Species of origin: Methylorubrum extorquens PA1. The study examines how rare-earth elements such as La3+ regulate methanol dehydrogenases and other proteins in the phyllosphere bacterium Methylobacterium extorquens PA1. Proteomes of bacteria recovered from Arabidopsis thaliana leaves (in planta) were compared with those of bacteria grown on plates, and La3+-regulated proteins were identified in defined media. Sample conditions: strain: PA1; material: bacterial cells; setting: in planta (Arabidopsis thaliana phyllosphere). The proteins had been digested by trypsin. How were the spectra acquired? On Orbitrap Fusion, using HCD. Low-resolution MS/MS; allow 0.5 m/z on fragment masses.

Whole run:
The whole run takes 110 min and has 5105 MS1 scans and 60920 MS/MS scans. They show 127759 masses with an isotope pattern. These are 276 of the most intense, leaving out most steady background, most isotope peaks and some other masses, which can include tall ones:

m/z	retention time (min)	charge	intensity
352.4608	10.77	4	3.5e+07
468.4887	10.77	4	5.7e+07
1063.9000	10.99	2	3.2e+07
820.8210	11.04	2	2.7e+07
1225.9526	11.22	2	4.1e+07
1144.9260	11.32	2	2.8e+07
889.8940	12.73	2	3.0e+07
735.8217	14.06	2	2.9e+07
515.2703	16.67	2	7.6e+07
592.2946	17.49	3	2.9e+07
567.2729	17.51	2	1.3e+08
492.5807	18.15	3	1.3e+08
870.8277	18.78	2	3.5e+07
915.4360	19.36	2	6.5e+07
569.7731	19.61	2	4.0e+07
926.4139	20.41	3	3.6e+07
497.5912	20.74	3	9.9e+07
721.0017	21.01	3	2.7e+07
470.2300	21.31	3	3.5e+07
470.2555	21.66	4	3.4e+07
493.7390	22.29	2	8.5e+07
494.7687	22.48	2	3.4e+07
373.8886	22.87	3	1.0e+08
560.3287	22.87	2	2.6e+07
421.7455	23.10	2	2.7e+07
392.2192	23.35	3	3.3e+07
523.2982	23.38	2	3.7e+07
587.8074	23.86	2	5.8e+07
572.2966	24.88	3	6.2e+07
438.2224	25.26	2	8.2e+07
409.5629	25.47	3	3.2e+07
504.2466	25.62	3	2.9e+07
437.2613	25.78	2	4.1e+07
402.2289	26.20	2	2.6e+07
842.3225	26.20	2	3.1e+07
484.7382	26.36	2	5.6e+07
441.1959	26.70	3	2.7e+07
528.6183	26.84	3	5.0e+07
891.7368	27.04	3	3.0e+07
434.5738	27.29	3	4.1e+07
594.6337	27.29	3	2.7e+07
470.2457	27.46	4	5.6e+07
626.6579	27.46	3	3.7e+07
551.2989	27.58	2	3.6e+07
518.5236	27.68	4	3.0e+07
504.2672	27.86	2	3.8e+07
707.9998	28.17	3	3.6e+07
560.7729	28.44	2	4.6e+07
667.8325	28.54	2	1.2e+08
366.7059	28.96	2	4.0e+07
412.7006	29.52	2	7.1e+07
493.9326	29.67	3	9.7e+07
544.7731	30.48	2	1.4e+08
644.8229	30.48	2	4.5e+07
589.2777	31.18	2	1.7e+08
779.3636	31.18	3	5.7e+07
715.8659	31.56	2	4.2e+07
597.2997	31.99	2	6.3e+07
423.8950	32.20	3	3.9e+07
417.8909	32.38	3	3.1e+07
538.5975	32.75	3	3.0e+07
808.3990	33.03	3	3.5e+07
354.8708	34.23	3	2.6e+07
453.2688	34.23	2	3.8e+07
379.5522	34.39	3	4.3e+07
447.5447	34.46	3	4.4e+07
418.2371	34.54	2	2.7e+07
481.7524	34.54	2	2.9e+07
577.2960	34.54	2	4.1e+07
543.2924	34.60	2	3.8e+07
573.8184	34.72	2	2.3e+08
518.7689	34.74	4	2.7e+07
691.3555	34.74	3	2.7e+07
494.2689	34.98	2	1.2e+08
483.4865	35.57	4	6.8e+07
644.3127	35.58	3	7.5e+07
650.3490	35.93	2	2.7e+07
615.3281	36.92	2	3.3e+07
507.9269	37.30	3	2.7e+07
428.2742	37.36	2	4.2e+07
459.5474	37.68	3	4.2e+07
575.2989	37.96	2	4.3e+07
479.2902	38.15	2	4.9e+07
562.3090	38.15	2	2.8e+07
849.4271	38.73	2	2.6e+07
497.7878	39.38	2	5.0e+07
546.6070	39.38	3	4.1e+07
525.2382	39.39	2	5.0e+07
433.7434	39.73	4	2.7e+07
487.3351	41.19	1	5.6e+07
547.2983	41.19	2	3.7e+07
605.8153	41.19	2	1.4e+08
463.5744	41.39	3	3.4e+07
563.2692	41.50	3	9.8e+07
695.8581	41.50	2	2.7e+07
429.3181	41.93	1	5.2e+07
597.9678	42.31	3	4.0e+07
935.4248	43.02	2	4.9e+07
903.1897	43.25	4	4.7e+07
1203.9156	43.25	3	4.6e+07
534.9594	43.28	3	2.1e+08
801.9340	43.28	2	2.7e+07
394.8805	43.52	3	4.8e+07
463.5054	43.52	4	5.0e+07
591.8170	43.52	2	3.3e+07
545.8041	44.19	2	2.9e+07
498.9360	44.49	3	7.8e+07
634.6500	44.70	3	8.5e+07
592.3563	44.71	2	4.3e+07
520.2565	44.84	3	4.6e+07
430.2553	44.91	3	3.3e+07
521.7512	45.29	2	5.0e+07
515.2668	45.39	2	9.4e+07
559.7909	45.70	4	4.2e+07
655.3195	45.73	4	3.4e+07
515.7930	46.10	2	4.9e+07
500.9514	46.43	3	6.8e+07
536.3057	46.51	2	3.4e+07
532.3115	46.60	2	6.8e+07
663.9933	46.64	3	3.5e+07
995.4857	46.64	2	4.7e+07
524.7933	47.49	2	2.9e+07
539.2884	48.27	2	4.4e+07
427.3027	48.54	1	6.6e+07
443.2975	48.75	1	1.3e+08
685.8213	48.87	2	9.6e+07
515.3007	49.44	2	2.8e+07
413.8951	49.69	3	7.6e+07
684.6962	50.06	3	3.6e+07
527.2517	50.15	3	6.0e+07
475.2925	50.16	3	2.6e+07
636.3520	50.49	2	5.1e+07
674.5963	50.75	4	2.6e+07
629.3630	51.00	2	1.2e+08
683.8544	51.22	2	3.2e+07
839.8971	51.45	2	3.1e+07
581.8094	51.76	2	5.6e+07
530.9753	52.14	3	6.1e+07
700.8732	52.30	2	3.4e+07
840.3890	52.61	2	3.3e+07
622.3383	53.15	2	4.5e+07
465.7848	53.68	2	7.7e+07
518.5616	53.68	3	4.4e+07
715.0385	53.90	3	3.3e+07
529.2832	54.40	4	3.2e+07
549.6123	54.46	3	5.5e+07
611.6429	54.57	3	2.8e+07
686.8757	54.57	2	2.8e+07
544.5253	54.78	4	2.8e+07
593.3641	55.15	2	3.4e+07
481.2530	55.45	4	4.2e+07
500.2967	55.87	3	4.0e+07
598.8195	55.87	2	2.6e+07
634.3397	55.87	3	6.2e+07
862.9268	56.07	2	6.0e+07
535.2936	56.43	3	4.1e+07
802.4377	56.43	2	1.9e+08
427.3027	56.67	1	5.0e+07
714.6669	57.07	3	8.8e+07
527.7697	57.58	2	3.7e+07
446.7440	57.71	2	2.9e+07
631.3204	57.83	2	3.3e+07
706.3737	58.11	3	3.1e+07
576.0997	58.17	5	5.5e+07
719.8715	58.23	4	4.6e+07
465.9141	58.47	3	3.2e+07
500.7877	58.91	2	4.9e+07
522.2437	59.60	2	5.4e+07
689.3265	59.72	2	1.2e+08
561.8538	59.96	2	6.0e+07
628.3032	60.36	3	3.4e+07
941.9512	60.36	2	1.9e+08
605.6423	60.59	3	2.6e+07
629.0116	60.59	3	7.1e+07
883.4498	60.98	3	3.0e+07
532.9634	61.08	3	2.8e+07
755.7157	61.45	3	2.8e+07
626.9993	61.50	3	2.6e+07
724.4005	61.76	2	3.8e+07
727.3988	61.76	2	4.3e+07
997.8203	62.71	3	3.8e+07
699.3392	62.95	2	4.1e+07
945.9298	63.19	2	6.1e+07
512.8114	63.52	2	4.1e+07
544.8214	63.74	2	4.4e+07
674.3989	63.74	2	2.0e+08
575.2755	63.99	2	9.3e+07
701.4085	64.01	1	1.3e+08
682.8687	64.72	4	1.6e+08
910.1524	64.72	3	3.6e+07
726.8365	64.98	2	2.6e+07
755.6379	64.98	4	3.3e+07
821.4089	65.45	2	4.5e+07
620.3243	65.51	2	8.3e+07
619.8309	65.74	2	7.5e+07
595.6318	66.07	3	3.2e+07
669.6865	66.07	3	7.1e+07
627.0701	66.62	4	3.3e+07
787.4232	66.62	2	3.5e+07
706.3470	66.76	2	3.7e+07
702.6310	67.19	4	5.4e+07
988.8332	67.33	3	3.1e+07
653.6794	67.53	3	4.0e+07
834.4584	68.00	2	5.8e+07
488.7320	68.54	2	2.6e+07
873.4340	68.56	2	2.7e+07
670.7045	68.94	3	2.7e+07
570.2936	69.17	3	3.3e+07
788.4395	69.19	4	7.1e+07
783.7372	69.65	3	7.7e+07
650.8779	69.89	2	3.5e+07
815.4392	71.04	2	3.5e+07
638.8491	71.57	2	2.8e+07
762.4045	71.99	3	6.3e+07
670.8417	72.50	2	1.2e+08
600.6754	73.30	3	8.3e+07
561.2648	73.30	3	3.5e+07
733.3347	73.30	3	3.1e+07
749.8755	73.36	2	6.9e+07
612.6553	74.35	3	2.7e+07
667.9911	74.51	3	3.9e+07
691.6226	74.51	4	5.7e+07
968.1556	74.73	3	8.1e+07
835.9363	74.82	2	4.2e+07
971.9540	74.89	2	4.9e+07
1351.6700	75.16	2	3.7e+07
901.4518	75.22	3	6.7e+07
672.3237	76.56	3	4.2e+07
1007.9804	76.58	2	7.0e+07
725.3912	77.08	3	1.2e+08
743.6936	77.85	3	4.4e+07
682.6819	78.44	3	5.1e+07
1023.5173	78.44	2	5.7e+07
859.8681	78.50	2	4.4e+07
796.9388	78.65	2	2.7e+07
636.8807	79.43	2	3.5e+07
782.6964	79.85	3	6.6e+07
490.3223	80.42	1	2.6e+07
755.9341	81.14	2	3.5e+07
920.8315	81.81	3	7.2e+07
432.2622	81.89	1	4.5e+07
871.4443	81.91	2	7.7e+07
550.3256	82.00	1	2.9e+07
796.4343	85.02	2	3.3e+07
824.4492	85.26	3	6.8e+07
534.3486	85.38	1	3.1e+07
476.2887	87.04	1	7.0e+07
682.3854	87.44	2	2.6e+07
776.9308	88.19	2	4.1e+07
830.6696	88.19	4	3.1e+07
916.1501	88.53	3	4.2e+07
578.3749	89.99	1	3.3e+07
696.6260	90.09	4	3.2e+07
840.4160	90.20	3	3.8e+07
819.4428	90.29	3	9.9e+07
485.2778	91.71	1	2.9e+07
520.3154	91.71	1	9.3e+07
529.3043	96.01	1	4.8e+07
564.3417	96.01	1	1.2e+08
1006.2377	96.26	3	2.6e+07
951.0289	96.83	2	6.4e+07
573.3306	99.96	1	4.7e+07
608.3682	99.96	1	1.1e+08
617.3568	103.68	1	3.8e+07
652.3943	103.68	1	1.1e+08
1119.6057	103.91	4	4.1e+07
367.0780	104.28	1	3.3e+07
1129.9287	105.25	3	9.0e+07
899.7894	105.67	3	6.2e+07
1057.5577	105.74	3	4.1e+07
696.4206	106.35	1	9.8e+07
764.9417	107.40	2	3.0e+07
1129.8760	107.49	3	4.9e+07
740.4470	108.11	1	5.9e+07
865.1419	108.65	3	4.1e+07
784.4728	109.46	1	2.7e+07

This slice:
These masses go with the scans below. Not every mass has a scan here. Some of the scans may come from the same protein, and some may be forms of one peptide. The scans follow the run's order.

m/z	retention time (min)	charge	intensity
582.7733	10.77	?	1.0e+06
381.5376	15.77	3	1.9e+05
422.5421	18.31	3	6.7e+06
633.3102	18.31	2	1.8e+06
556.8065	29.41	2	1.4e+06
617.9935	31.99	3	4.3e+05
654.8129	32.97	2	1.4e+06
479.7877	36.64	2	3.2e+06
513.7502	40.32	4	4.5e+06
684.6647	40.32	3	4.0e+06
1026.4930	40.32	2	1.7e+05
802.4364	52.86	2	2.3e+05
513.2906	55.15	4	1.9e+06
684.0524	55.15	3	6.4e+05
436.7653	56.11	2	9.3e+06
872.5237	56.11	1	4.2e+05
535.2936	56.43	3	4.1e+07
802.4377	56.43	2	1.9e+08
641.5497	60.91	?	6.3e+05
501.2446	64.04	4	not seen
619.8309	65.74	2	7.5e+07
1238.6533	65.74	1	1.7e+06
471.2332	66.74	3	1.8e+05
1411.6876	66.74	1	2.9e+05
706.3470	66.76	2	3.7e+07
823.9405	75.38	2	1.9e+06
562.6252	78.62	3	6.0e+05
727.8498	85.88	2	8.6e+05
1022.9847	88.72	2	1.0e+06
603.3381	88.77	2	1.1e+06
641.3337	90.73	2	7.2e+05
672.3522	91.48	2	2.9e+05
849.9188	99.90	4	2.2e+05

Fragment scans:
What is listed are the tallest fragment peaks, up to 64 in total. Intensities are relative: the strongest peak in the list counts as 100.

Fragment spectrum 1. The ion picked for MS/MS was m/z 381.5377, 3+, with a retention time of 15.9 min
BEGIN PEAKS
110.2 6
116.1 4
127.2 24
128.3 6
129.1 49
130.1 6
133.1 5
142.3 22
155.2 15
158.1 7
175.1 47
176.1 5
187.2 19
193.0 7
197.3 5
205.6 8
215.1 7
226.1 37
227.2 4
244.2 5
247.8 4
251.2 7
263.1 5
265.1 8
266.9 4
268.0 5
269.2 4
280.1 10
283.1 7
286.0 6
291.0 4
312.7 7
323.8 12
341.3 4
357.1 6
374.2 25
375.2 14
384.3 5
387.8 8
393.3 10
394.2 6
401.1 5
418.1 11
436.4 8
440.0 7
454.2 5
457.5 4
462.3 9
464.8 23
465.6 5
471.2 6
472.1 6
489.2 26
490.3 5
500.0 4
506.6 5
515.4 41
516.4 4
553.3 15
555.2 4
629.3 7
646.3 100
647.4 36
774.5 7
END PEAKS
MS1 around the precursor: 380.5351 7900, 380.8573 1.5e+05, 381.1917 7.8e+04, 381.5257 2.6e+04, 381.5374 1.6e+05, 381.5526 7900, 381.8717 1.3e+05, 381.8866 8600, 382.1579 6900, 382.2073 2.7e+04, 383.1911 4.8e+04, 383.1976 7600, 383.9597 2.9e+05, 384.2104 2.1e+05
Likeliest peptide: ITGPKPMQDR (0.99)
Source protein: Putative inositol monophosphatase family protein (TK0001_5316, A0A2N9AX37, Methylorubrum extorquens)
Explained peaks:
ion	m/z
y1	175.1
y3	418.1
y5	646.3
y5(2+)	323.8
y6	774.5
y6(2+)	387.8
y7(2+)	436.4
y8(2+)	464.8
y9(2+)	515.4
b2	215.1
a2	187.2
a3	244.2
y5+i	647.4

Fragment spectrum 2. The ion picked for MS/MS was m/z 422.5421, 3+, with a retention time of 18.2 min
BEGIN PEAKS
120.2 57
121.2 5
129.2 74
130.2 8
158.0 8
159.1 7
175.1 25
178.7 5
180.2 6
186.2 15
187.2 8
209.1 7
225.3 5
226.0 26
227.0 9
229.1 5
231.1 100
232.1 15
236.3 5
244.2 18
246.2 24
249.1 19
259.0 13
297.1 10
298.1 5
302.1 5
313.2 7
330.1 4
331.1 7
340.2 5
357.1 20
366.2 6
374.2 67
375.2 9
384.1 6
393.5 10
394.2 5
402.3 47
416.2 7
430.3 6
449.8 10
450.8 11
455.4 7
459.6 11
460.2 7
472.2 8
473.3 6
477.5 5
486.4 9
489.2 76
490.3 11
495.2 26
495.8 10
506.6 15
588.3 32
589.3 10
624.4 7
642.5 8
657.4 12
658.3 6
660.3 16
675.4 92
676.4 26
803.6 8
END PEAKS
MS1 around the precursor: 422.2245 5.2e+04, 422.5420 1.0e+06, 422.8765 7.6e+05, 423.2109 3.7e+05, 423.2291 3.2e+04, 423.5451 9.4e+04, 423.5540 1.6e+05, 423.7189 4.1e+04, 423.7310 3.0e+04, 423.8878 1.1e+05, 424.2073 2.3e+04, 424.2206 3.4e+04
Likeliest peptide: EFADKSVDQAR (0.99)
Source protein: Phasin (KEC54_12575, A0AAX3WLM2, Methylorubrum extorquens)
Explained peaks:
ion	m/z
y1	175.1
y2	246.2
y3	374.2
y4	489.2
y5	588.3
y6	675.4
y7(2+)	402.3
y8(2+)	459.6
y9(2+)	495.2
y2-NH3	229.1
y4-NH3	472.2
y6-H2O	657.4
y9-H2O(2+)	486.4
b3-H2O	330.1
b6-H2O	660.3
a2	249.1
Imm-F	120.2
y3+i	375.2
y4+i	490.3
y5+i	589.3
y6-H2O+i	658.3
y6+i	676.4

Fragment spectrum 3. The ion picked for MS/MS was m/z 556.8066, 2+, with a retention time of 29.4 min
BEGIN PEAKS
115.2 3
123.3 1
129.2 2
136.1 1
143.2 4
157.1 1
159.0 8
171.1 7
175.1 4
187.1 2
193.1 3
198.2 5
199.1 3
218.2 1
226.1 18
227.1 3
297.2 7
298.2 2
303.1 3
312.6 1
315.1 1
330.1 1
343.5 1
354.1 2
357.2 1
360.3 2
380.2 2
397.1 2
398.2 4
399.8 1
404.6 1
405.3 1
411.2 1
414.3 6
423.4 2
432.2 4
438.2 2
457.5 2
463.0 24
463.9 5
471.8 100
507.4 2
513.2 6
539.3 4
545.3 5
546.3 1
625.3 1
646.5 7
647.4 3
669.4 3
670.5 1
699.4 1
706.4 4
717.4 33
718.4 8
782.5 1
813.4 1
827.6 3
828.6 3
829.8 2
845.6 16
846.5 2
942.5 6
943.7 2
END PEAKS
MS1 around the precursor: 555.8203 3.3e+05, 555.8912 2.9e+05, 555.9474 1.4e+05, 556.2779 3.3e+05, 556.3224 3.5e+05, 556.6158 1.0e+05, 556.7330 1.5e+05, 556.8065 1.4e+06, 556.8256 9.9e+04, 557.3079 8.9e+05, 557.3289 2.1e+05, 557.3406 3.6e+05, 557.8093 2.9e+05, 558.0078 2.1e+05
Likeliest peptide: VAPQATLEGAR (0.99)
Source protein: Putative inositol monophosphatase family protein (TK0001_5316, A0A2N9AX37, Methylorubrum extorquens)
Explained peaks:
ion	m/z
y1	175.1
y3	303.1
y4	432.2
y5	545.3
y6	646.5
y7	717.4
y8	845.6
y9	942.5
y9(2+)	471.8
b2	171.1
y9-H2O(2+)	463.0
a2	143.2
y5+i	546.3
y6+i	647.4
y7+i	718.4
y8+i	846.5
y9+i	943.7

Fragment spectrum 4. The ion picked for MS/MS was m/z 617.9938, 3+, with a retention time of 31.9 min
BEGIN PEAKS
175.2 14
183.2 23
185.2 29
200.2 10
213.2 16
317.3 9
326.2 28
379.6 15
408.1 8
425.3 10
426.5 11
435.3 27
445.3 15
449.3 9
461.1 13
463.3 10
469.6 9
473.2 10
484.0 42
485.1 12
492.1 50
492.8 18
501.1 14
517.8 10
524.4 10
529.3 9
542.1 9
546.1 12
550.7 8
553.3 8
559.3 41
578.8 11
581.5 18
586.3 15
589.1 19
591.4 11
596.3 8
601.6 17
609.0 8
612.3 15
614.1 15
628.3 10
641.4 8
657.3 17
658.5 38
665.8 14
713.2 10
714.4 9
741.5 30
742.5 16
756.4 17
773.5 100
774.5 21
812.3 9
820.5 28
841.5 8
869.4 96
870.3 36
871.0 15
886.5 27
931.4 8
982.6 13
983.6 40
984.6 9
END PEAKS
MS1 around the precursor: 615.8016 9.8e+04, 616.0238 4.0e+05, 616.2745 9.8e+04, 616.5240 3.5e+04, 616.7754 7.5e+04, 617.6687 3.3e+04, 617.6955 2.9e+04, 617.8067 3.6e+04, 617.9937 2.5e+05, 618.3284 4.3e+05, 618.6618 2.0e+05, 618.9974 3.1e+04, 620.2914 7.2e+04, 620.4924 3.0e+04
Likeliest peptide: IVNREEQPLDVNQAAR (0.99)
Source protein: SPOR domain-containing protein (TK0001_2310, A0A2N9ANN9, Methylorubrum extorquens)
Explained peaks:
ion	m/z
y1	175.2
y3	317.3
y4	445.3
y5	559.3
y6	658.5
y7	773.5
y8	886.5
y9	983.6
y9(2+)	492.1
y14(2+)	820.5
b2	213.2
b6	741.5
b7	869.4
b8(2+)	484.0
a2	185.2
b6+i	742.5
y7+i	774.5
b7+i	870.3
y9+i	984.6

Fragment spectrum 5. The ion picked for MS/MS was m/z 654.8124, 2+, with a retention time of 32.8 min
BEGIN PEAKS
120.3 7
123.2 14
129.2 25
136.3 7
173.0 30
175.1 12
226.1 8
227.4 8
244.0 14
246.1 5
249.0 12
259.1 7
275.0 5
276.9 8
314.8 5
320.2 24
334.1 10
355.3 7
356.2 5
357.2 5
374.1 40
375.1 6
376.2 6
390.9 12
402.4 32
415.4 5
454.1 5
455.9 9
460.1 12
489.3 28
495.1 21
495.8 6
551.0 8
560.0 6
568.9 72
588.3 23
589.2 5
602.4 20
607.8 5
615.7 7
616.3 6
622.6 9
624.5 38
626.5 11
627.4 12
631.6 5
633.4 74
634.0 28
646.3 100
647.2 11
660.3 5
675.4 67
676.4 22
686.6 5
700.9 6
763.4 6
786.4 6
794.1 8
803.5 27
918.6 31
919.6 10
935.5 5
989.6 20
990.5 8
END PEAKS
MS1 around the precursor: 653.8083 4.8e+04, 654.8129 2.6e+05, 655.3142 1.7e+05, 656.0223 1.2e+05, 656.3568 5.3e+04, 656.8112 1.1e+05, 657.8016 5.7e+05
Relative to scan 2, the neutral mass is about 43.01 Da heavier. The peaks in common include scan 2's y1, y2, y3, y4, y5, y6, y7(2+) and y9(2+).
Likeliest peptide: [Carbamyl]-EFADKSVDQAR (0.90)
Source protein: Phasin (KEC54_12575, A0AAX3WLM2, Methylorubrum extorquens)
Explained peaks:
ion	m/z
y1	175.1
y2	246.1
y3	374.1
y4	489.3
y5	588.3
y6	675.4
y7	803.5
y7(2+)	402.4
y8	918.6
y9	989.6
y9(2+)	495.1
y10(2+)	568.9
b1	173.0
b2	320.2
b3	390.9
b8	935.5
y3-NH3	357.2
y7-NH3	786.4
b5-H2O	616.3
Imm-F	120.3
y3+i	375.1
y5+i	589.2
y6+i	676.4
y8+i	919.6
y9+i	990.5

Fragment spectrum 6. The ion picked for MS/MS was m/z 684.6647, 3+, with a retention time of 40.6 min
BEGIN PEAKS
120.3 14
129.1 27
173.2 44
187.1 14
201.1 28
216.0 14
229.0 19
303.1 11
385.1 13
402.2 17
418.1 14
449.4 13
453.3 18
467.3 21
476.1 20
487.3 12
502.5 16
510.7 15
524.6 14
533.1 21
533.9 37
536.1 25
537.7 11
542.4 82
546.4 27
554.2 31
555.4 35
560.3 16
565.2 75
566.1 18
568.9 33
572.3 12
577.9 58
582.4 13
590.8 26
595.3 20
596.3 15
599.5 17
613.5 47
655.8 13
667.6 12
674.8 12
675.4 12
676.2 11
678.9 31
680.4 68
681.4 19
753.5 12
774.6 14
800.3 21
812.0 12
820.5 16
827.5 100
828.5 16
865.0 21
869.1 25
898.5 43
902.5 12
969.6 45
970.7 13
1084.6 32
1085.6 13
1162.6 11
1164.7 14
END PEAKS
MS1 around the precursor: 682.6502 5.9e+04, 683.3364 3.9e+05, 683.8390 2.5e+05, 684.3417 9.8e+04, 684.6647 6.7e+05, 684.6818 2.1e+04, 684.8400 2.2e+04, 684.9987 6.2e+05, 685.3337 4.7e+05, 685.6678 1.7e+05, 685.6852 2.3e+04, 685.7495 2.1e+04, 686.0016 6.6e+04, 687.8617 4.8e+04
Likeliest peptide: SLDHTKTNADAAFDYVQR (0.99)
Source protein: Phasin (KEC54_12575, A0AAX3WLM2, Methylorubrum extorquens)
Explained peaks:
ion	m/z
y2	303.1
y3	402.2
y4	565.2
y5	680.4
y6	827.5
y7	898.5
y8	969.6
y9	1084.6
y15(2+)	869.1
b2	201.1
b4	453.3
b5	554.2
b8(2+)	449.4
b10(2+)	542.4
b11(2+)	577.9
b12(2+)	613.5
b11-H2O(2+)	568.9
a2	173.2
parent-H2O(3+)	678.9
Imm-F	120.3
y4+i	566.1
y5+i	681.4
y6+i	828.5
y8+i	970.7
y9+i	1085.6

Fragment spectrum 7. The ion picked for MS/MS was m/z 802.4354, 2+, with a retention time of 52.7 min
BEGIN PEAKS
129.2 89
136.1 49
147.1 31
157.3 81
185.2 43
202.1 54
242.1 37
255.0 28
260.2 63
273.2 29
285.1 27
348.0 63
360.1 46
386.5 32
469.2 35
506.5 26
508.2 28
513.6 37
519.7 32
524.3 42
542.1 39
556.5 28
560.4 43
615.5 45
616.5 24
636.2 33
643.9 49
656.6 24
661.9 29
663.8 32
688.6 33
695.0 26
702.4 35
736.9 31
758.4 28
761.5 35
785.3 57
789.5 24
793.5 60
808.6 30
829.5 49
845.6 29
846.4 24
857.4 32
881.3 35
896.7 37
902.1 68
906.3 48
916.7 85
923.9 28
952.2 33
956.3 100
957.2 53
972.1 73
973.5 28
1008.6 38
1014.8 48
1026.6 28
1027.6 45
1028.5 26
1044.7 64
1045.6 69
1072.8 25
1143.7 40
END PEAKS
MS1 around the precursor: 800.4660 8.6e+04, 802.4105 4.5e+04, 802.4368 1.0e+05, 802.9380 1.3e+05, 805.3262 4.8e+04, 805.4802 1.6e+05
Likeliest peptide: NSASTVQSTLNAAVLK (0.99)
Source protein: Phasin (KEC54_12575, A0AAX3WLM2, Methylorubrum extorquens)
Explained peaks:
ion	m/z
y1	147.1
y2	260.2
y6	615.5
y8	829.5
y9	916.7
y10	1044.7
y11	1143.7
b2	202.1
b3	273.2
b4	360.1
b6	560.4
y1-H2O	129.2
y10-H2O	1026.6
b2-NH3	185.2
b3-H2O	255.0
b8-NH3	758.4
parent-H2O(2+)	793.5

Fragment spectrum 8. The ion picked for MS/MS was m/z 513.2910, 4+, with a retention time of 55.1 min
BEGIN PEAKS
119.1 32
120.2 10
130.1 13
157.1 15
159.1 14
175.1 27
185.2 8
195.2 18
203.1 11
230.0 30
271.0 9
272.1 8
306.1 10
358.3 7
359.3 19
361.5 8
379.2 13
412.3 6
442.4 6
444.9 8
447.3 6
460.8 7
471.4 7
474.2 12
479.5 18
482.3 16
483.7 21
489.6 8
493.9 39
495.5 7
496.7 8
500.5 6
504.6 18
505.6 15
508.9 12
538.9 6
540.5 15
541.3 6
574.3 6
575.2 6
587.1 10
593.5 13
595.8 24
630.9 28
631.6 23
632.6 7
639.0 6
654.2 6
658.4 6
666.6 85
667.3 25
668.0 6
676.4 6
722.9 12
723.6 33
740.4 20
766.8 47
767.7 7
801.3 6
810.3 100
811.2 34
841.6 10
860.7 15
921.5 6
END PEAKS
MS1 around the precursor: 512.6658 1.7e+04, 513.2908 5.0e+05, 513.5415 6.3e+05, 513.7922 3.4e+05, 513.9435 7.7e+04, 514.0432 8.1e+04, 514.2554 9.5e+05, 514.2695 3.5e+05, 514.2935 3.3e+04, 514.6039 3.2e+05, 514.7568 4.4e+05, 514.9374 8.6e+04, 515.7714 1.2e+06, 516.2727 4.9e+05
Likeliest peptide: TQTTSSLAALRPVLHDAIR (0.99)
Source protein: Putative inositol monophosphatase family protein (TK0001_5316, A0A2N9AX37, Methylorubrum extorquens)
Explained peaks:
ion	m/z
y1	175.1
y3	359.3
y4	474.2
y5(2+)	306.1
y7(2+)	412.3
y8(2+)	460.8
y9(2+)	538.9
y10(2+)	595.8
y11(2+)	630.9
y12(2+)	666.6
y13(2+)	722.9
y14(2+)	766.8
y15(2+)	810.3
y15(3+)	540.5
y16(2+)	860.7
b2	230.0
parent-H2O(4+)	508.9

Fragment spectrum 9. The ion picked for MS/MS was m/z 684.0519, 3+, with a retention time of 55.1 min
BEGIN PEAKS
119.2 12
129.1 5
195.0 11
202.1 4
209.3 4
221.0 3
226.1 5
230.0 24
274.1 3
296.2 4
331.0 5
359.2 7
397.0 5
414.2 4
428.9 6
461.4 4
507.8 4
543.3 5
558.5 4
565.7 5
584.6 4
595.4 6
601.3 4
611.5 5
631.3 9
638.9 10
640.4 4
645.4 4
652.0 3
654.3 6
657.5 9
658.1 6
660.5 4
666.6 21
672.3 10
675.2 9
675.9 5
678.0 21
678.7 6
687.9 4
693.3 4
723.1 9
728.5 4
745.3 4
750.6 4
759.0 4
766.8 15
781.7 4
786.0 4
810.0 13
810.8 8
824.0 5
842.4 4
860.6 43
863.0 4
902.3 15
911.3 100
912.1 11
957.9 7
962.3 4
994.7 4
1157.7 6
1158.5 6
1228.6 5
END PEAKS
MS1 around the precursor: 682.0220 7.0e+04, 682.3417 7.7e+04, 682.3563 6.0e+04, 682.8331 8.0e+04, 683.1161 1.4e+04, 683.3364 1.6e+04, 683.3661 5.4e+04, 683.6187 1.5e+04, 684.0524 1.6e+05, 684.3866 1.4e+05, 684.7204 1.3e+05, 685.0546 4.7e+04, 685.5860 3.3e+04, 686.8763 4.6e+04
The same neutral mass as scan 8, at another charge and at about the same time. Recurring here: that scan's y3, y10(2+), y11(2+), y12(2+), y13(2+), y14(2+), y15(2+) and y16(2+).
Likeliest peptide: TQTTSSLAALRPVLHDAIR (0.99)
Source protein: Putative inositol monophosphatase family protein (TK0001_5316, A0A2N9AX37, Methylorubrum extorquens)
Explained peaks:
ion	m/z
y3	359.2
y5	611.5
y10(2+)	595.4
y11(2+)	631.3
y12(2+)	666.6
y13(2+)	723.1
y14(2+)	766.8
y15(2+)	810.0
y16(2+)	860.6
y17(2+)	911.3
b2	230.0
b3	331.0
y12-H2O(2+)	657.5
b4-H2O	414.2
a2	202.1
parent-H2O(3+)	678.0

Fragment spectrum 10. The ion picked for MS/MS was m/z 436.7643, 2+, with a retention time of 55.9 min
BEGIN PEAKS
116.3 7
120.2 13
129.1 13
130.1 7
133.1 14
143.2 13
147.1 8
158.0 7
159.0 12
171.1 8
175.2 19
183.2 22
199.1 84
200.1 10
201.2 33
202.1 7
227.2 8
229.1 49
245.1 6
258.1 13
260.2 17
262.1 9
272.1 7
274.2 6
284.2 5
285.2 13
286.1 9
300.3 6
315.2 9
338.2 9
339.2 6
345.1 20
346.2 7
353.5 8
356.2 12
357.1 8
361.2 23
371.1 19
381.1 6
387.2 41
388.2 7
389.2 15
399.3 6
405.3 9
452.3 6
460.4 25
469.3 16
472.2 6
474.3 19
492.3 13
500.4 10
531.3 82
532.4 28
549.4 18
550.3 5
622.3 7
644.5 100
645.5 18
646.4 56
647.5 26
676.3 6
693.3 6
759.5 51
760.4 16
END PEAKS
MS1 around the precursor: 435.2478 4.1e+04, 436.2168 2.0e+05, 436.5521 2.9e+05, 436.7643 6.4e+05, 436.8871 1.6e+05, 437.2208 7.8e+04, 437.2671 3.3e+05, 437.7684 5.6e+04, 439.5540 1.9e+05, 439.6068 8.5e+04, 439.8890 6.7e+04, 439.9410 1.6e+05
Likeliest peptide: IDLGLVSR (0.98)
Source protein: Putative inositol monophosphatase family protein (TK0001_5316, A0A2N9AX37, Methylorubrum extorquens)
Explained peaks:
ion	m/z
y1	175.2
y2	262.1
y3	361.2
y4	474.3
y5	531.3
y6	644.5
y7	759.5
b2	229.1
b4	399.3
y2-NH3	245.1
a2	201.2
y5+i	532.4
y6+i	645.5
y7+i	760.4

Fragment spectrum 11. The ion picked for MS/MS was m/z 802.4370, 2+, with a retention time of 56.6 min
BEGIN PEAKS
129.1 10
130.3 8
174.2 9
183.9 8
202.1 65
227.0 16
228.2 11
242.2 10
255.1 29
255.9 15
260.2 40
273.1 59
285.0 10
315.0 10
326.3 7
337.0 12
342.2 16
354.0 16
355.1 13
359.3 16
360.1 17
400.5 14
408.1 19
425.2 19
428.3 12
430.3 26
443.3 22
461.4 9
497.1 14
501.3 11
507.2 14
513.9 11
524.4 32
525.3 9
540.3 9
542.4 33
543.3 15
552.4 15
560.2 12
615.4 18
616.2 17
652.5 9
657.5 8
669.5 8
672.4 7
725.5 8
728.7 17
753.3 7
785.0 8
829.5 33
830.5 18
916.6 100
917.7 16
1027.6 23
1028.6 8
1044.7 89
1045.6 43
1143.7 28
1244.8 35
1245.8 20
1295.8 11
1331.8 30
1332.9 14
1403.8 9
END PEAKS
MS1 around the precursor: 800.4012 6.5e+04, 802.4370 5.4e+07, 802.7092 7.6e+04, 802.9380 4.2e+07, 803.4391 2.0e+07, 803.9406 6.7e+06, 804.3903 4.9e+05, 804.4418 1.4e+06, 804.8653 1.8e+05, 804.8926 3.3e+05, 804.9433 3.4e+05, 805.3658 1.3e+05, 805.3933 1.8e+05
Same precursor as scan 7, but 4 min later. The peaks in common include scan 7's b4, b6, y2, y6, y8, y9, y10 and y11.
Likeliest peptide: NSASTVQSTLNAAVLK (0.99)
Source protein: Phasin (KEC54_12575, A0AAX3WLM2, Methylorubrum extorquens)
Explained peaks:
ion	m/z
y2	260.2
y3	359.3
y4	430.3
y5	501.3
y6	615.4
y8	829.5
y9	916.6
y10	1044.7
y11	1143.7
y12	1244.8
y13	1331.8
b2	202.1
b3	273.1
b4	360.1
b5	461.4
b6	560.2
y1-H2O	129.1
y2-H2O	242.2
y10-NH3	1027.6
b3-H2O	255.1
b4-H2O	342.2
b6-H2O	542.4
a2	174.2
y8+i	830.5
y9+i	917.7
y10-NH3+i	1028.6
y10+i	1045.6
y12+i	1245.8
y13+i	1332.9

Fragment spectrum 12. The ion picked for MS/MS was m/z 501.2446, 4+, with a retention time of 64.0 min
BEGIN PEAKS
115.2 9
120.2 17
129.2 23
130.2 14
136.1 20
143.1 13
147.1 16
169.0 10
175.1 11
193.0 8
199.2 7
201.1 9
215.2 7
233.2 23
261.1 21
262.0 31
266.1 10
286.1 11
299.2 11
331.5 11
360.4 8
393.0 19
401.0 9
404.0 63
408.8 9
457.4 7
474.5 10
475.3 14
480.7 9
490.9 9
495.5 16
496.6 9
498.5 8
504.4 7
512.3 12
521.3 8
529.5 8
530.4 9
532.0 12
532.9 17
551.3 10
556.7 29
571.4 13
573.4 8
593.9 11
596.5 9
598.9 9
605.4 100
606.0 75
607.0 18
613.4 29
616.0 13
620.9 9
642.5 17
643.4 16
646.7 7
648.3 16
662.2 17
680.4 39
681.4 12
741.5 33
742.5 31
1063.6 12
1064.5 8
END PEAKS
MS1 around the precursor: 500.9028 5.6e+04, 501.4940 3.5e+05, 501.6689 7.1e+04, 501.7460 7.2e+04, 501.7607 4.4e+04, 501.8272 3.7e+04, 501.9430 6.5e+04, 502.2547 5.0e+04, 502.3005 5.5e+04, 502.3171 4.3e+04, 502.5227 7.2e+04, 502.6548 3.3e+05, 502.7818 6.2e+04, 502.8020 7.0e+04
Likeliest peptide: STQSFEIPAEFREFADK (0.99)
Source protein: Phasin (KEC54_12575, A0AAX3WLM2, Methylorubrum extorquens)
Explained peaks:
ion	m/z
y1	147.1
y2	262.0
y8(2+)	521.3
y9(2+)	556.7
y10(2+)	605.4
b5	551.3
b6	680.4
b4 or y10(3+)	404.0
b6-H2O or y11(2+)	662.2
Imm-F	120.2
b6+i	681.4

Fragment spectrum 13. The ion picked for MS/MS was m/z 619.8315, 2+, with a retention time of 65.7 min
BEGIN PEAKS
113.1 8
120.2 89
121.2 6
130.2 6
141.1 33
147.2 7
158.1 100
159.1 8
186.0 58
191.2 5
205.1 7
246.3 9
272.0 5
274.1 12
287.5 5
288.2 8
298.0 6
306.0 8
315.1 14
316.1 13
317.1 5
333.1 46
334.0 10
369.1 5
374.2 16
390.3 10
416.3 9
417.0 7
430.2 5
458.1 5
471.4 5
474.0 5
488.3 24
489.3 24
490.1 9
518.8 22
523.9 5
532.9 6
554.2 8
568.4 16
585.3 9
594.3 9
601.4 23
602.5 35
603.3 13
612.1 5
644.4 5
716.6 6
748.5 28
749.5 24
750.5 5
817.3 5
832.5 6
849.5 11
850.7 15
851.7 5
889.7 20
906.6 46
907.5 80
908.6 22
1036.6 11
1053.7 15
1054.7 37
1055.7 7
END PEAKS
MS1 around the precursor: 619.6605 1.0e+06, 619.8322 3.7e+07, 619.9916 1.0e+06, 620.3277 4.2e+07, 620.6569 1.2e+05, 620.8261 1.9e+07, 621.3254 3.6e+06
Likeliest peptide: NAFGTFLNGAVK (0.99)
Source protein: Phasin (KEC54_12575, A0AAX3WLM2, Methylorubrum extorquens)
Explained peaks:
ion	m/z
y1	147.2
y2	246.3
y4	374.2
y5	488.3
y6	601.4
y7	748.5
y8	849.5
y9	906.6
y10	1053.7
b2	186.0
b3	333.1
b4	390.3
y1-NH3	130.2
y5-NH3	471.4
y8-NH3	832.5
y8-H2O(2+)	416.3
y10-NH3	1036.6
b3-H2O	315.1
a2	158.1
Imm-F	120.2

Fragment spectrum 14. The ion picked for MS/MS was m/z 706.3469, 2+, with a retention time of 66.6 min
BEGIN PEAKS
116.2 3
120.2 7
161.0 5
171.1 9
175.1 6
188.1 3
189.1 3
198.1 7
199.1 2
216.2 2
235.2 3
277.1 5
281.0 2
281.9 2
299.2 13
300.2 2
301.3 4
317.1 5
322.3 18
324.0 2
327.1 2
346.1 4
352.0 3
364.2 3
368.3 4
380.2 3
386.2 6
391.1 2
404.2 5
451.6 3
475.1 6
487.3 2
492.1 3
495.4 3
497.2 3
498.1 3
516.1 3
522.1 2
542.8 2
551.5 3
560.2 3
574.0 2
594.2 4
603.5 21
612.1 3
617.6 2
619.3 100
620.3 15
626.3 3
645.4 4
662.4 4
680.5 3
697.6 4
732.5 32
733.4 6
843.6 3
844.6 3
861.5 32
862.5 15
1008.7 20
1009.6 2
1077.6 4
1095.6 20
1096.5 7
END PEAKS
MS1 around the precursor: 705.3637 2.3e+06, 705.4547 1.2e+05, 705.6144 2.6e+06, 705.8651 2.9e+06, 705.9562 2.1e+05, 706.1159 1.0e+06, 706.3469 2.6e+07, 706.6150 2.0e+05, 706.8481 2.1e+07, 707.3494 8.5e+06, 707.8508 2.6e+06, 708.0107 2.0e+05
Likeliest peptide: STQSFEIPAEFR (0.99)
Source protein: Phasin (KEC54_12575, A0AAX3WLM2, Methylorubrum extorquens)
Explained peaks:
ion	m/z
y1	175.1
y2	322.3
y5	619.3
y6	732.5
y7	861.5
y8	1008.7
y9	1095.6
b2	189.1
b3	317.1
b4	404.2
y9-H2O	1077.6
y10-H2O(2+)	603.5
b2-H2O	171.1
b3-H2O	299.2
b4-H2O	386.2
b6-H2O	662.4
Imm-F	120.2
y5+i	620.3
y6+i	733.4
y7+i	862.5
y8+i	1009.6
y9+i	1096.5

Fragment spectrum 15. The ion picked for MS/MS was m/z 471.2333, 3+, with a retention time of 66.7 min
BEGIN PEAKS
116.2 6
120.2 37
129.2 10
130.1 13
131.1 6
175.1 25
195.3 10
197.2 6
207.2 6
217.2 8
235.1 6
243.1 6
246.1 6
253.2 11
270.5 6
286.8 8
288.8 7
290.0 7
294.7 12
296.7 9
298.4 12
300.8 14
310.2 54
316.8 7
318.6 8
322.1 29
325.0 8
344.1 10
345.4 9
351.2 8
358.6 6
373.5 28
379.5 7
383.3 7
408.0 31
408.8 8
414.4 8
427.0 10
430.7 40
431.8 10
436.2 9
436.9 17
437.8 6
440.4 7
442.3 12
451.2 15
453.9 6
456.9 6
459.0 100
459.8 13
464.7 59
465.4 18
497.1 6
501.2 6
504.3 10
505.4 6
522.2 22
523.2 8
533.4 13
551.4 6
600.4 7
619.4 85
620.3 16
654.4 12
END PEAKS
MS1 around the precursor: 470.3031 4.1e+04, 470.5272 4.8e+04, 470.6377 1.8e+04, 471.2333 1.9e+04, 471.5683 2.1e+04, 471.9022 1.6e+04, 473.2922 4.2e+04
Likeliest peptide: STQSFEIPAEFR (0.99)
Source protein: Phasin (KEC54_12575, A0AAX3WLM2, Methylorubrum extorquens)
Explained peaks:
ion	m/z
y1	175.1
y2	322.1
y3	451.2
y4	522.2
y5(2+)	310.2
b8-H2O(2+)	436.9
y5 or b11(2+)	619.4
parent-H2O(3+)	465.4
Imm-F	120.2

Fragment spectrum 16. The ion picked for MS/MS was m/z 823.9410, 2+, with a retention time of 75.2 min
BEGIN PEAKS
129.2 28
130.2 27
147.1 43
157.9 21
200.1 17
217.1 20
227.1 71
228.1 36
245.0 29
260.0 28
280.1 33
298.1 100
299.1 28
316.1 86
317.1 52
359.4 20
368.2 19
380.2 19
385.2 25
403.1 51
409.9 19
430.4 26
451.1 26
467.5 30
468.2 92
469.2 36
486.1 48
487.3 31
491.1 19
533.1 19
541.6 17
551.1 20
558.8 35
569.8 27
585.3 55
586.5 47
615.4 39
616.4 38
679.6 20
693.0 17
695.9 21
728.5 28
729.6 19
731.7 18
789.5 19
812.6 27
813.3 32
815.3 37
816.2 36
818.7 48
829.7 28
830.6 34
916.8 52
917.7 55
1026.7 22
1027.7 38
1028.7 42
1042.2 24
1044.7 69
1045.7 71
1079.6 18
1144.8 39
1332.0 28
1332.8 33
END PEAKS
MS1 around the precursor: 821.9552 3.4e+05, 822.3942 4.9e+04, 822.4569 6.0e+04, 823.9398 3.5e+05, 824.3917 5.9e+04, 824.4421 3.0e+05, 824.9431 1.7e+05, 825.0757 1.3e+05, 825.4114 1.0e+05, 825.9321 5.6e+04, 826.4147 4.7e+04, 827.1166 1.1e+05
Compared with scan 11, the neutral mass is about 43.01 Da heavier. Recurring here: that scan's y3, y4, y6, y8, y10 and y13. Moved by the same mass: that scan's b2 to 245.0, b3 to 316.1, b4 to 403.1.
Likeliest peptide: [Carbamyl]-NSASTVQSTLNAAVLK (0.90)
Source protein: Phasin (KEC54_12575, A0AAX3WLM2, Methylorubrum extorquens)
Explained peaks:
ion	m/z
y1	147.1
y3	359.4
y4	430.4
y6	615.4
y7	728.5
y8	829.7
y10	1044.7
y13	1332.0
b2	245.0
b3	316.1
b4	403.1
y1-H2O	129.2
y10-H2O	1026.7
y14-H2O(2+)	693.0
b2-H2O	227.1
b3-H2O	298.1
b4-H2O	385.2
b5-H2O	486.1
b6-H2O	585.3
a2	217.1
parent-H2O(2+)	815.3

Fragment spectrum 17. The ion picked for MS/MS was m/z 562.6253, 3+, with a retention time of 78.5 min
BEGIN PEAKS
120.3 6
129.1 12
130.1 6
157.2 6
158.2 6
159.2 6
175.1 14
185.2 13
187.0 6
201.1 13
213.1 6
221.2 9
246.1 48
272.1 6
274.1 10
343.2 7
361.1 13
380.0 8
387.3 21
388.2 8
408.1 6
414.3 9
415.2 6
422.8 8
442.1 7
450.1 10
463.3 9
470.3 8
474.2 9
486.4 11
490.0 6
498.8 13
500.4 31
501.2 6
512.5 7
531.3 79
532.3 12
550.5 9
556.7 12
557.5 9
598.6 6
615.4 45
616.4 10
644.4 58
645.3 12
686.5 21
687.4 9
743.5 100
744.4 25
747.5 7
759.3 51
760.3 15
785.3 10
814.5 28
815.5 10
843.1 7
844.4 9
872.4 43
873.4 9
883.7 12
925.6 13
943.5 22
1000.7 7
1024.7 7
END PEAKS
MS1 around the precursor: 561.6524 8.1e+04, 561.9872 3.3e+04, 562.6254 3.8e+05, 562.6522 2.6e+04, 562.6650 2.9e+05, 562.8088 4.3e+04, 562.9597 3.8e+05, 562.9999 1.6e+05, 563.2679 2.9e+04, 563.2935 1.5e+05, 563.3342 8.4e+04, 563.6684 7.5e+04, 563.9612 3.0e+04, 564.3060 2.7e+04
Likeliest peptide: DARDWDLAGADLIVR (0.99)
Source protein: Putative inositol monophosphatase family protein (TK0001_5316, A0A2N9AX37, Methylorubrum extorquens)
Explained peaks:
ion	m/z
y1	175.1
y2	274.1
y3	387.3
y4	500.4
y5	615.4
y6	686.5
y7	743.5
y8	814.5
y8(2+)	408.1
b2	187.0
b3	343.2
b5	644.4
b6	759.3
b7	872.4
b8	943.5
y1-H2O	157.2
y1-NH3	158.2
b8-H2O(2+)	463.3
b14-H2O(2+)	747.5
parent-H2O(3+)	556.7
b5+i	645.3
y6+i	687.4
y7+i	744.4
b6+i	760.3
y8+i	815.5
b7+i	873.4

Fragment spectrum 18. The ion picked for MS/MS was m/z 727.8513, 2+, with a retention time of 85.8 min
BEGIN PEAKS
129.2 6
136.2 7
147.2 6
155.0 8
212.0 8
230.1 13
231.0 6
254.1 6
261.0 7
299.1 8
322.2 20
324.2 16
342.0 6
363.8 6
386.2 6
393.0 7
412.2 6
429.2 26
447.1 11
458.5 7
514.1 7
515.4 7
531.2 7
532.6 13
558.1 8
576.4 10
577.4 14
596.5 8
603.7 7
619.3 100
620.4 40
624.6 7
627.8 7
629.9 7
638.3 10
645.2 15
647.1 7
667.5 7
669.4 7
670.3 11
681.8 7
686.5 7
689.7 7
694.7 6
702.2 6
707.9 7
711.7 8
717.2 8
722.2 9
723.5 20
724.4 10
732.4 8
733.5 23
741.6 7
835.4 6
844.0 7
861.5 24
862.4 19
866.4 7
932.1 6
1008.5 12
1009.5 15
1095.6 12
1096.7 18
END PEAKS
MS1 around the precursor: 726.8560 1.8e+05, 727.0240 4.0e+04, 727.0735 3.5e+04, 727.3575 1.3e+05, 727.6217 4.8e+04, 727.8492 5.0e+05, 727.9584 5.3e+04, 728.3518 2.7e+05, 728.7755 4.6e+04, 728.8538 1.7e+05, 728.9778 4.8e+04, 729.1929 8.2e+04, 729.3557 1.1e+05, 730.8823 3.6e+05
Compared with scan 14, the neutral mass is about 43.01 Da heavier. Shared peaks include that scan's y2, y5, y6, y7, y8 and y9. Shifted by that mass: that scan's b4 to 447.1.
Likeliest peptide: [Carbamyl]-STQSFEIPAEFR (0.85); none of these (0.15)
Source protein: Phasin (KEC54_12575, A0AAX3WLM2, Methylorubrum extorquens)
Explained peaks:
ion	m/z
y2	322.2
y5	619.3
y6	732.4
y7	861.5
y8	1008.5
y9	1095.6
b4	447.1
b4-H2O	429.2
b5-H2O	576.4
b5-NH3	577.4
y5+i	620.4

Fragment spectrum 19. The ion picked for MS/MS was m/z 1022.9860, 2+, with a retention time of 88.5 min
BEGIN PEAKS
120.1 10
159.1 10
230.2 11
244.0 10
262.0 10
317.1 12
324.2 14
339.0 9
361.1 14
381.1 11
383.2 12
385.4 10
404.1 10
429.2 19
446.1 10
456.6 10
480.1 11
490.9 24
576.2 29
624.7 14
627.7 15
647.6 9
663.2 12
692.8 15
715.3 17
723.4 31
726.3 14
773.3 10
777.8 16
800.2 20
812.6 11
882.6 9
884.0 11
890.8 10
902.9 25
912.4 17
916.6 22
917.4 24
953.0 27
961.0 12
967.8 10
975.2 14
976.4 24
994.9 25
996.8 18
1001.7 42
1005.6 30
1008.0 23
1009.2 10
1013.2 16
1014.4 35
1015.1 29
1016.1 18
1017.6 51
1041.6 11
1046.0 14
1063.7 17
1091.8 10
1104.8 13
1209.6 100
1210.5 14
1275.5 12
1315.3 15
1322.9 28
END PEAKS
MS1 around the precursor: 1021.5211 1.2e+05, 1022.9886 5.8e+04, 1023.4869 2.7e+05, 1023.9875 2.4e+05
Compared with scan 18, this peptide measures about 590.27 Da heavier. Shifted by that mass: scan 18's y2 to 912.4 (y7 here), y5 to 1209.6 (y10 here), y6 to 1322.9 (y11 here).
Likeliest peptide: [Carbamyl]-STQSFEIPAEFREFADK (0.75); none of these (0.25)
Source protein: Phasin (KEC54_12575, A0AAX3WLM2, Methylorubrum extorquens), if the peptide is right
Explained peaks:
ion	m/z
y2	262.0
y4	480.1
y7	912.4
y8	1041.6
y10	1209.6
y11	1322.9
b6	723.4
b4-H2O	429.2
b5-H2O	576.2
parent-H2O(2+)	1014.4
Imm-F	120.1
y10+i	1210.5

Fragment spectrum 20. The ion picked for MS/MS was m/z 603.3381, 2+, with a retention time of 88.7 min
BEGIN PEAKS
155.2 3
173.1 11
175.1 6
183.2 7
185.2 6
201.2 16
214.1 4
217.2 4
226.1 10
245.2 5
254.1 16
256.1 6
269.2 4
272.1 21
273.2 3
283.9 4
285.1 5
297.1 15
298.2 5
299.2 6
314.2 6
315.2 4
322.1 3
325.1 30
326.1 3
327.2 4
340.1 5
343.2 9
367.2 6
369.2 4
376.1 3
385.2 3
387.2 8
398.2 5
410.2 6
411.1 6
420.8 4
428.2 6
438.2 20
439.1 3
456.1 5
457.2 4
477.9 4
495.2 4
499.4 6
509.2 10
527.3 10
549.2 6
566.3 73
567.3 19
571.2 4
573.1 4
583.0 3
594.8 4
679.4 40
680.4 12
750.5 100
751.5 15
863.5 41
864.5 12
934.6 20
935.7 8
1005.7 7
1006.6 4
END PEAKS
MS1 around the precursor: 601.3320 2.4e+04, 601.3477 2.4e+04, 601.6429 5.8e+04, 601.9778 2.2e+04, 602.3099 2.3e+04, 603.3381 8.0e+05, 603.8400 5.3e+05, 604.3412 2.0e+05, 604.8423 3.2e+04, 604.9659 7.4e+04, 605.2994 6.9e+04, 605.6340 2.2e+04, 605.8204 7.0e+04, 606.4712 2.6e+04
Likeliest peptide: EAAALALPFFR (0.99)
Source protein: Putative inositol monophosphatase family protein (TK0001_5316, A0A2N9AX37, Methylorubrum extorquens)
Explained peaks:
ion	m/z
y1	175.1
y2	322.1
y4	566.3
y5	679.4
y6	750.5
y7	863.5
y8	934.6
y9	1005.7
b2	201.2
b3	272.1
b4	343.2
b6	527.3
y4-NH3	549.2
b2-H2O	183.2
b3-H2O	254.1
b4-H2O	325.1
b5-H2O	438.2
b6-H2O	509.2
a2	173.1
b5-H2O+i	439.1
y4+i	567.3
y5+i	680.4
y6+i	751.5
y7+i	864.5
y8+i	935.7
y9+i	1006.6

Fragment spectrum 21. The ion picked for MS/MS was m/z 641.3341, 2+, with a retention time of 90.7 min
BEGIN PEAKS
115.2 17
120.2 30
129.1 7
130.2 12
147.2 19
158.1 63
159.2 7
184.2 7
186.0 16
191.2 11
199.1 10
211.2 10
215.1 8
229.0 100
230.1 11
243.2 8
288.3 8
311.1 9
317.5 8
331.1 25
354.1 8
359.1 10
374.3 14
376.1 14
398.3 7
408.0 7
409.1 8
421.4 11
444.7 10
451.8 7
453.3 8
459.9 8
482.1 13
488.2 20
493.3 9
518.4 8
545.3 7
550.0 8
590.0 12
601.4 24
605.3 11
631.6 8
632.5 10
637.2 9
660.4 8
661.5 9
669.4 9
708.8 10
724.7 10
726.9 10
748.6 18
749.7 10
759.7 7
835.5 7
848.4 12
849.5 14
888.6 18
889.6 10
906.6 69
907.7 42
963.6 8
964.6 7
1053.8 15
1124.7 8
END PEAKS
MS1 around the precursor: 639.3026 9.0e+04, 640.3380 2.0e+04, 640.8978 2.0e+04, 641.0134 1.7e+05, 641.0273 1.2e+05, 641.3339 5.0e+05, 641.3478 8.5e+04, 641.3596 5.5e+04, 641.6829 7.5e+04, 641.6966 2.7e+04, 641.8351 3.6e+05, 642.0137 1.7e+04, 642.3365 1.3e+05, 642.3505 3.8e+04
Against scan 13, this peptide measures about 43.01 Da heavier. Recurring here: that scan's y1, y4, y5, y6, y7, y8, y9 and y10. Shifted by that mass: scan 13's b2 to 229.0, b3 to 376.1.
Likeliest peptide: [Carbamyl]-NAFGTFLNGAVK (0.85); none of these (0.15)
Source protein: Phasin (KEC54_12575, A0AAX3WLM2, Methylorubrum extorquens)
Explained peaks:
ion	m/z
y1	147.2
y3	317.5
y4	374.3
y5	488.2
y6	601.4
y7	748.6
y8	849.5
y9	906.6
y10	1053.8
y11	1124.7
b1	158.1
b2	229.0
b3	376.1
y1-H2O	129.1
y9-H2O	888.6
b2-H2O	211.2
b3-NH3	359.1
a1 or y1-NH3	130.2
parent-H2O(2+)	632.5
Imm-F	120.2
y7+i	749.7
y9-H2O+i	889.6
y9+i	907.7

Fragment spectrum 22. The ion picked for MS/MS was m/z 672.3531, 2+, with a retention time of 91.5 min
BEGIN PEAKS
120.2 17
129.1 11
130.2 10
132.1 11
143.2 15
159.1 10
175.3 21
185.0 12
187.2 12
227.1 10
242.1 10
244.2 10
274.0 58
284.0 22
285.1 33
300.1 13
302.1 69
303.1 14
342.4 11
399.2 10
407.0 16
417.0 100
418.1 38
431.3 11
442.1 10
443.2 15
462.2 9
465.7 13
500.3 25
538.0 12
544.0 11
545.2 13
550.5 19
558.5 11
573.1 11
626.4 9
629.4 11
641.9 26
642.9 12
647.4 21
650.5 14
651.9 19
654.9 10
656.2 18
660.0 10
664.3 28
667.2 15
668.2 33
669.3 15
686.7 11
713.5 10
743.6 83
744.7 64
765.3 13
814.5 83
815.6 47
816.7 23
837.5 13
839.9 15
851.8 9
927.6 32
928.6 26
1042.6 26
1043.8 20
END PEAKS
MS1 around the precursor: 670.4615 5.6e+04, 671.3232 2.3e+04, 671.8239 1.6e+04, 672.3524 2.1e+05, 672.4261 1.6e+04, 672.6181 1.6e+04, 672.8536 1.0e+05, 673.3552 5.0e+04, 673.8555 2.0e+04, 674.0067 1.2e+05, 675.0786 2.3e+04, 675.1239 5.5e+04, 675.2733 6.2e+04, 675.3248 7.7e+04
Against scan 17, the neutral mass is about 342.16 Da lighter. The peaks in common include that scan's y1, y4, y7 and y8. Moved by the same mass: that scan's b5 to 302.1 (b2 here), b6 to 417.0 (b3 here).
Likeliest peptide: DWDLAGADLIVR (0.95)
Source protein: Putative inositol monophosphatase family protein (TK0001_5316, A0A2N9AX37, Methylorubrum extorquens)
Explained peaks:
ion	m/z
y1	175.3
y4	500.3
y7	743.6
y8	814.5
y9	927.6
y10	1042.6
b2	302.1
b3	417.0
b2-H2O	284.0
b3-H2O	399.2
a2 or y2	274.0
Imm-W	159.1
b3+i	418.1
y8+i	815.6
y10+i	1043.8

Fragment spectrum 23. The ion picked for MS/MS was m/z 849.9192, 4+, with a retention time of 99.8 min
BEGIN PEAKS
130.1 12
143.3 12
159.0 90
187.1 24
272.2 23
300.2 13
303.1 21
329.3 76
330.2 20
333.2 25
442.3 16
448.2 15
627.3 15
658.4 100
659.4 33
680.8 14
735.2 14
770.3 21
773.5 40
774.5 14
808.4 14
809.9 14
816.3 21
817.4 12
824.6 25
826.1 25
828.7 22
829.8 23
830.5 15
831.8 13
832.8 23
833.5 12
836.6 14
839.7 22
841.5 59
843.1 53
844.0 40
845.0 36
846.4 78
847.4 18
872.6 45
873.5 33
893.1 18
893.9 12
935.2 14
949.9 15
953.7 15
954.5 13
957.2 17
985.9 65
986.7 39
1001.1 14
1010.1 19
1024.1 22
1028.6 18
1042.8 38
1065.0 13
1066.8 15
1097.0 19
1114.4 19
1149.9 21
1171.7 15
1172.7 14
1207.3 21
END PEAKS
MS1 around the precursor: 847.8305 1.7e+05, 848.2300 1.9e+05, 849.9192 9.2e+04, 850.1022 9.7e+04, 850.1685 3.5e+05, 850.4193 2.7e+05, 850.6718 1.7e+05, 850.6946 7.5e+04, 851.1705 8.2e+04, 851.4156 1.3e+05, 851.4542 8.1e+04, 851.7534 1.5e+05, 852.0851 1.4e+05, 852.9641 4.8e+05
Likeliest peptide: AAWLSEETSDDPVRLGHDFVWIVDPIDGTR (0.90)
Source protein: Putative inositol monophosphatase family protein (TK0001_5316, A0A2N9AX37, Methylorubrum extorquens)
Explained peaks:
ion	m/z
y3	333.2
y4	448.2
y7	773.5
y8	872.6
y10	1171.7
y21(3+)	808.4
y25(3+)	957.2
y26(3+)	985.9
b2	143.3
b3	329.3
b4	442.3
y6 or b6	658.4
Imm-W	159.0
y7+i	774.5

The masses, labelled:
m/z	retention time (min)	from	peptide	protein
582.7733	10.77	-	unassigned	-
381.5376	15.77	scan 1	ITGPKPMQDR	Putative inositol monophosphatase family protein (A0A2N9AX37)
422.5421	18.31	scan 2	EFADKSVDQAR	Phasin (A0AAX3WLM2)
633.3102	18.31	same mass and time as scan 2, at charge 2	EFADKSVDQAR	Phasin (A0AAX3WLM2)
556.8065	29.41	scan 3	VAPQATLEGAR	Putative inositol monophosphatase family protein (A0A2N9AX37)
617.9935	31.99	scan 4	IVNREEQPLDVNQAAR	SPOR domain-containing protein (A0A2N9ANN9)
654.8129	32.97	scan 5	[Carbamyl]-EFADKSVDQAR	Phasin (A0AAX3WLM2)
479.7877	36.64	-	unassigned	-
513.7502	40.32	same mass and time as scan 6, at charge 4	SLDHTKTNADAAFDYVQR	Phasin (A0AAX3WLM2)
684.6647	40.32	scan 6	SLDHTKTNADAAFDYVQR	Phasin (A0AAX3WLM2)
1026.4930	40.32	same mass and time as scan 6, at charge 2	SLDHTKTNADAAFDYVQR	Phasin (A0AAX3WLM2)
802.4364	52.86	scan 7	NSASTVQSTLNAAVLK	Phasin (A0AAX3WLM2)
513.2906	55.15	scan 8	TQTTSSLAALRPVLHDAIR	Putative inositol monophosphatase family protein (A0A2N9AX37)
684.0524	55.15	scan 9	TQTTSSLAALRPVLHDAIR	Putative inositol monophosphatase family protein (A0A2N9AX37)
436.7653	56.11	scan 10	IDLGLVSR	Putative inositol monophosphatase family protein (A0A2N9AX37)
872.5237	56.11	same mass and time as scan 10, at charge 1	IDLGLVSR	Putative inositol monophosphatase family protein (A0A2N9AX37)
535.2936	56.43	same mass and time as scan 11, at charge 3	NSASTVQSTLNAAVLK	Phasin (A0AAX3WLM2)
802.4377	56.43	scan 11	NSASTVQSTLNAAVLK	Phasin (A0AAX3WLM2)
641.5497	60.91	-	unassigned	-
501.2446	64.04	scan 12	STQSFEIPAEFREFADK	Phasin (A0AAX3WLM2)
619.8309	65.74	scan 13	NAFGTFLNGAVK	Phasin (A0AAX3WLM2)
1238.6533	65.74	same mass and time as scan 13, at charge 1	NAFGTFLNGAVK	Phasin (A0AAX3WLM2)
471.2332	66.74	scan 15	STQSFEIPAEFR	Phasin (A0AAX3WLM2)
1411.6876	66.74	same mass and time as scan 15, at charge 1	STQSFEIPAEFR	Phasin (A0AAX3WLM2)
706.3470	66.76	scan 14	STQSFEIPAEFR	Phasin (A0AAX3WLM2)
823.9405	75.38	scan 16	[Carbamyl]-NSASTVQSTLNAAVLK	Phasin (A0AAX3WLM2)
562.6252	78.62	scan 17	DARDWDLAGADLIVR	Putative inositol monophosphatase family protein (A0A2N9AX37)
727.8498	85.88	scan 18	[Carbamyl]-STQSFEIPAEFR	Phasin (A0AAX3WLM2)
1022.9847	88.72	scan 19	[Carbamyl]-STQSFEIPAEFREFADK (uncertain)	Phasin (A0AAX3WLM2), if the peptide is right
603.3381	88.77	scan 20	EAAALALPFFR	Putative inositol monophosphatase family protein (A0A2N9AX37)
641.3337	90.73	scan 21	[Carbamyl]-NAFGTFLNGAVK	Phasin (A0AAX3WLM2)
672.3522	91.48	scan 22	DWDLAGADLIVR	Putative inositol monophosphatase family protein (A0A2N9AX37)
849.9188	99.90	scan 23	AAWLSEETSDDPVRLGHDFVWIVDPIDGTR	Putative inositol monophosphatase family protein (A0A2N9AX37)

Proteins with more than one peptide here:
- Scans 1, 3, 8, 9, 10, 17, 20, 22 and 23: 8 peptides of Putative inositol monophosphatase family protein (TK0001_5316, A0A2N9AX37, Methylorubrum extorquens). These scans cover residues 22-51, 91-120, 172-192 and 227-249 of its 292 residues.
- Scans 2, 5, 6, 7, 11, 12, 13, 14, 15, 16, 18 and 21: 6 peptides of Phasin (KEC54_12575, A0AAX3WLM2, Methylorubrum extorquens). These scans cover residues 2-36 and 43-76 of its 118 residues. Scan 19 may belong here too.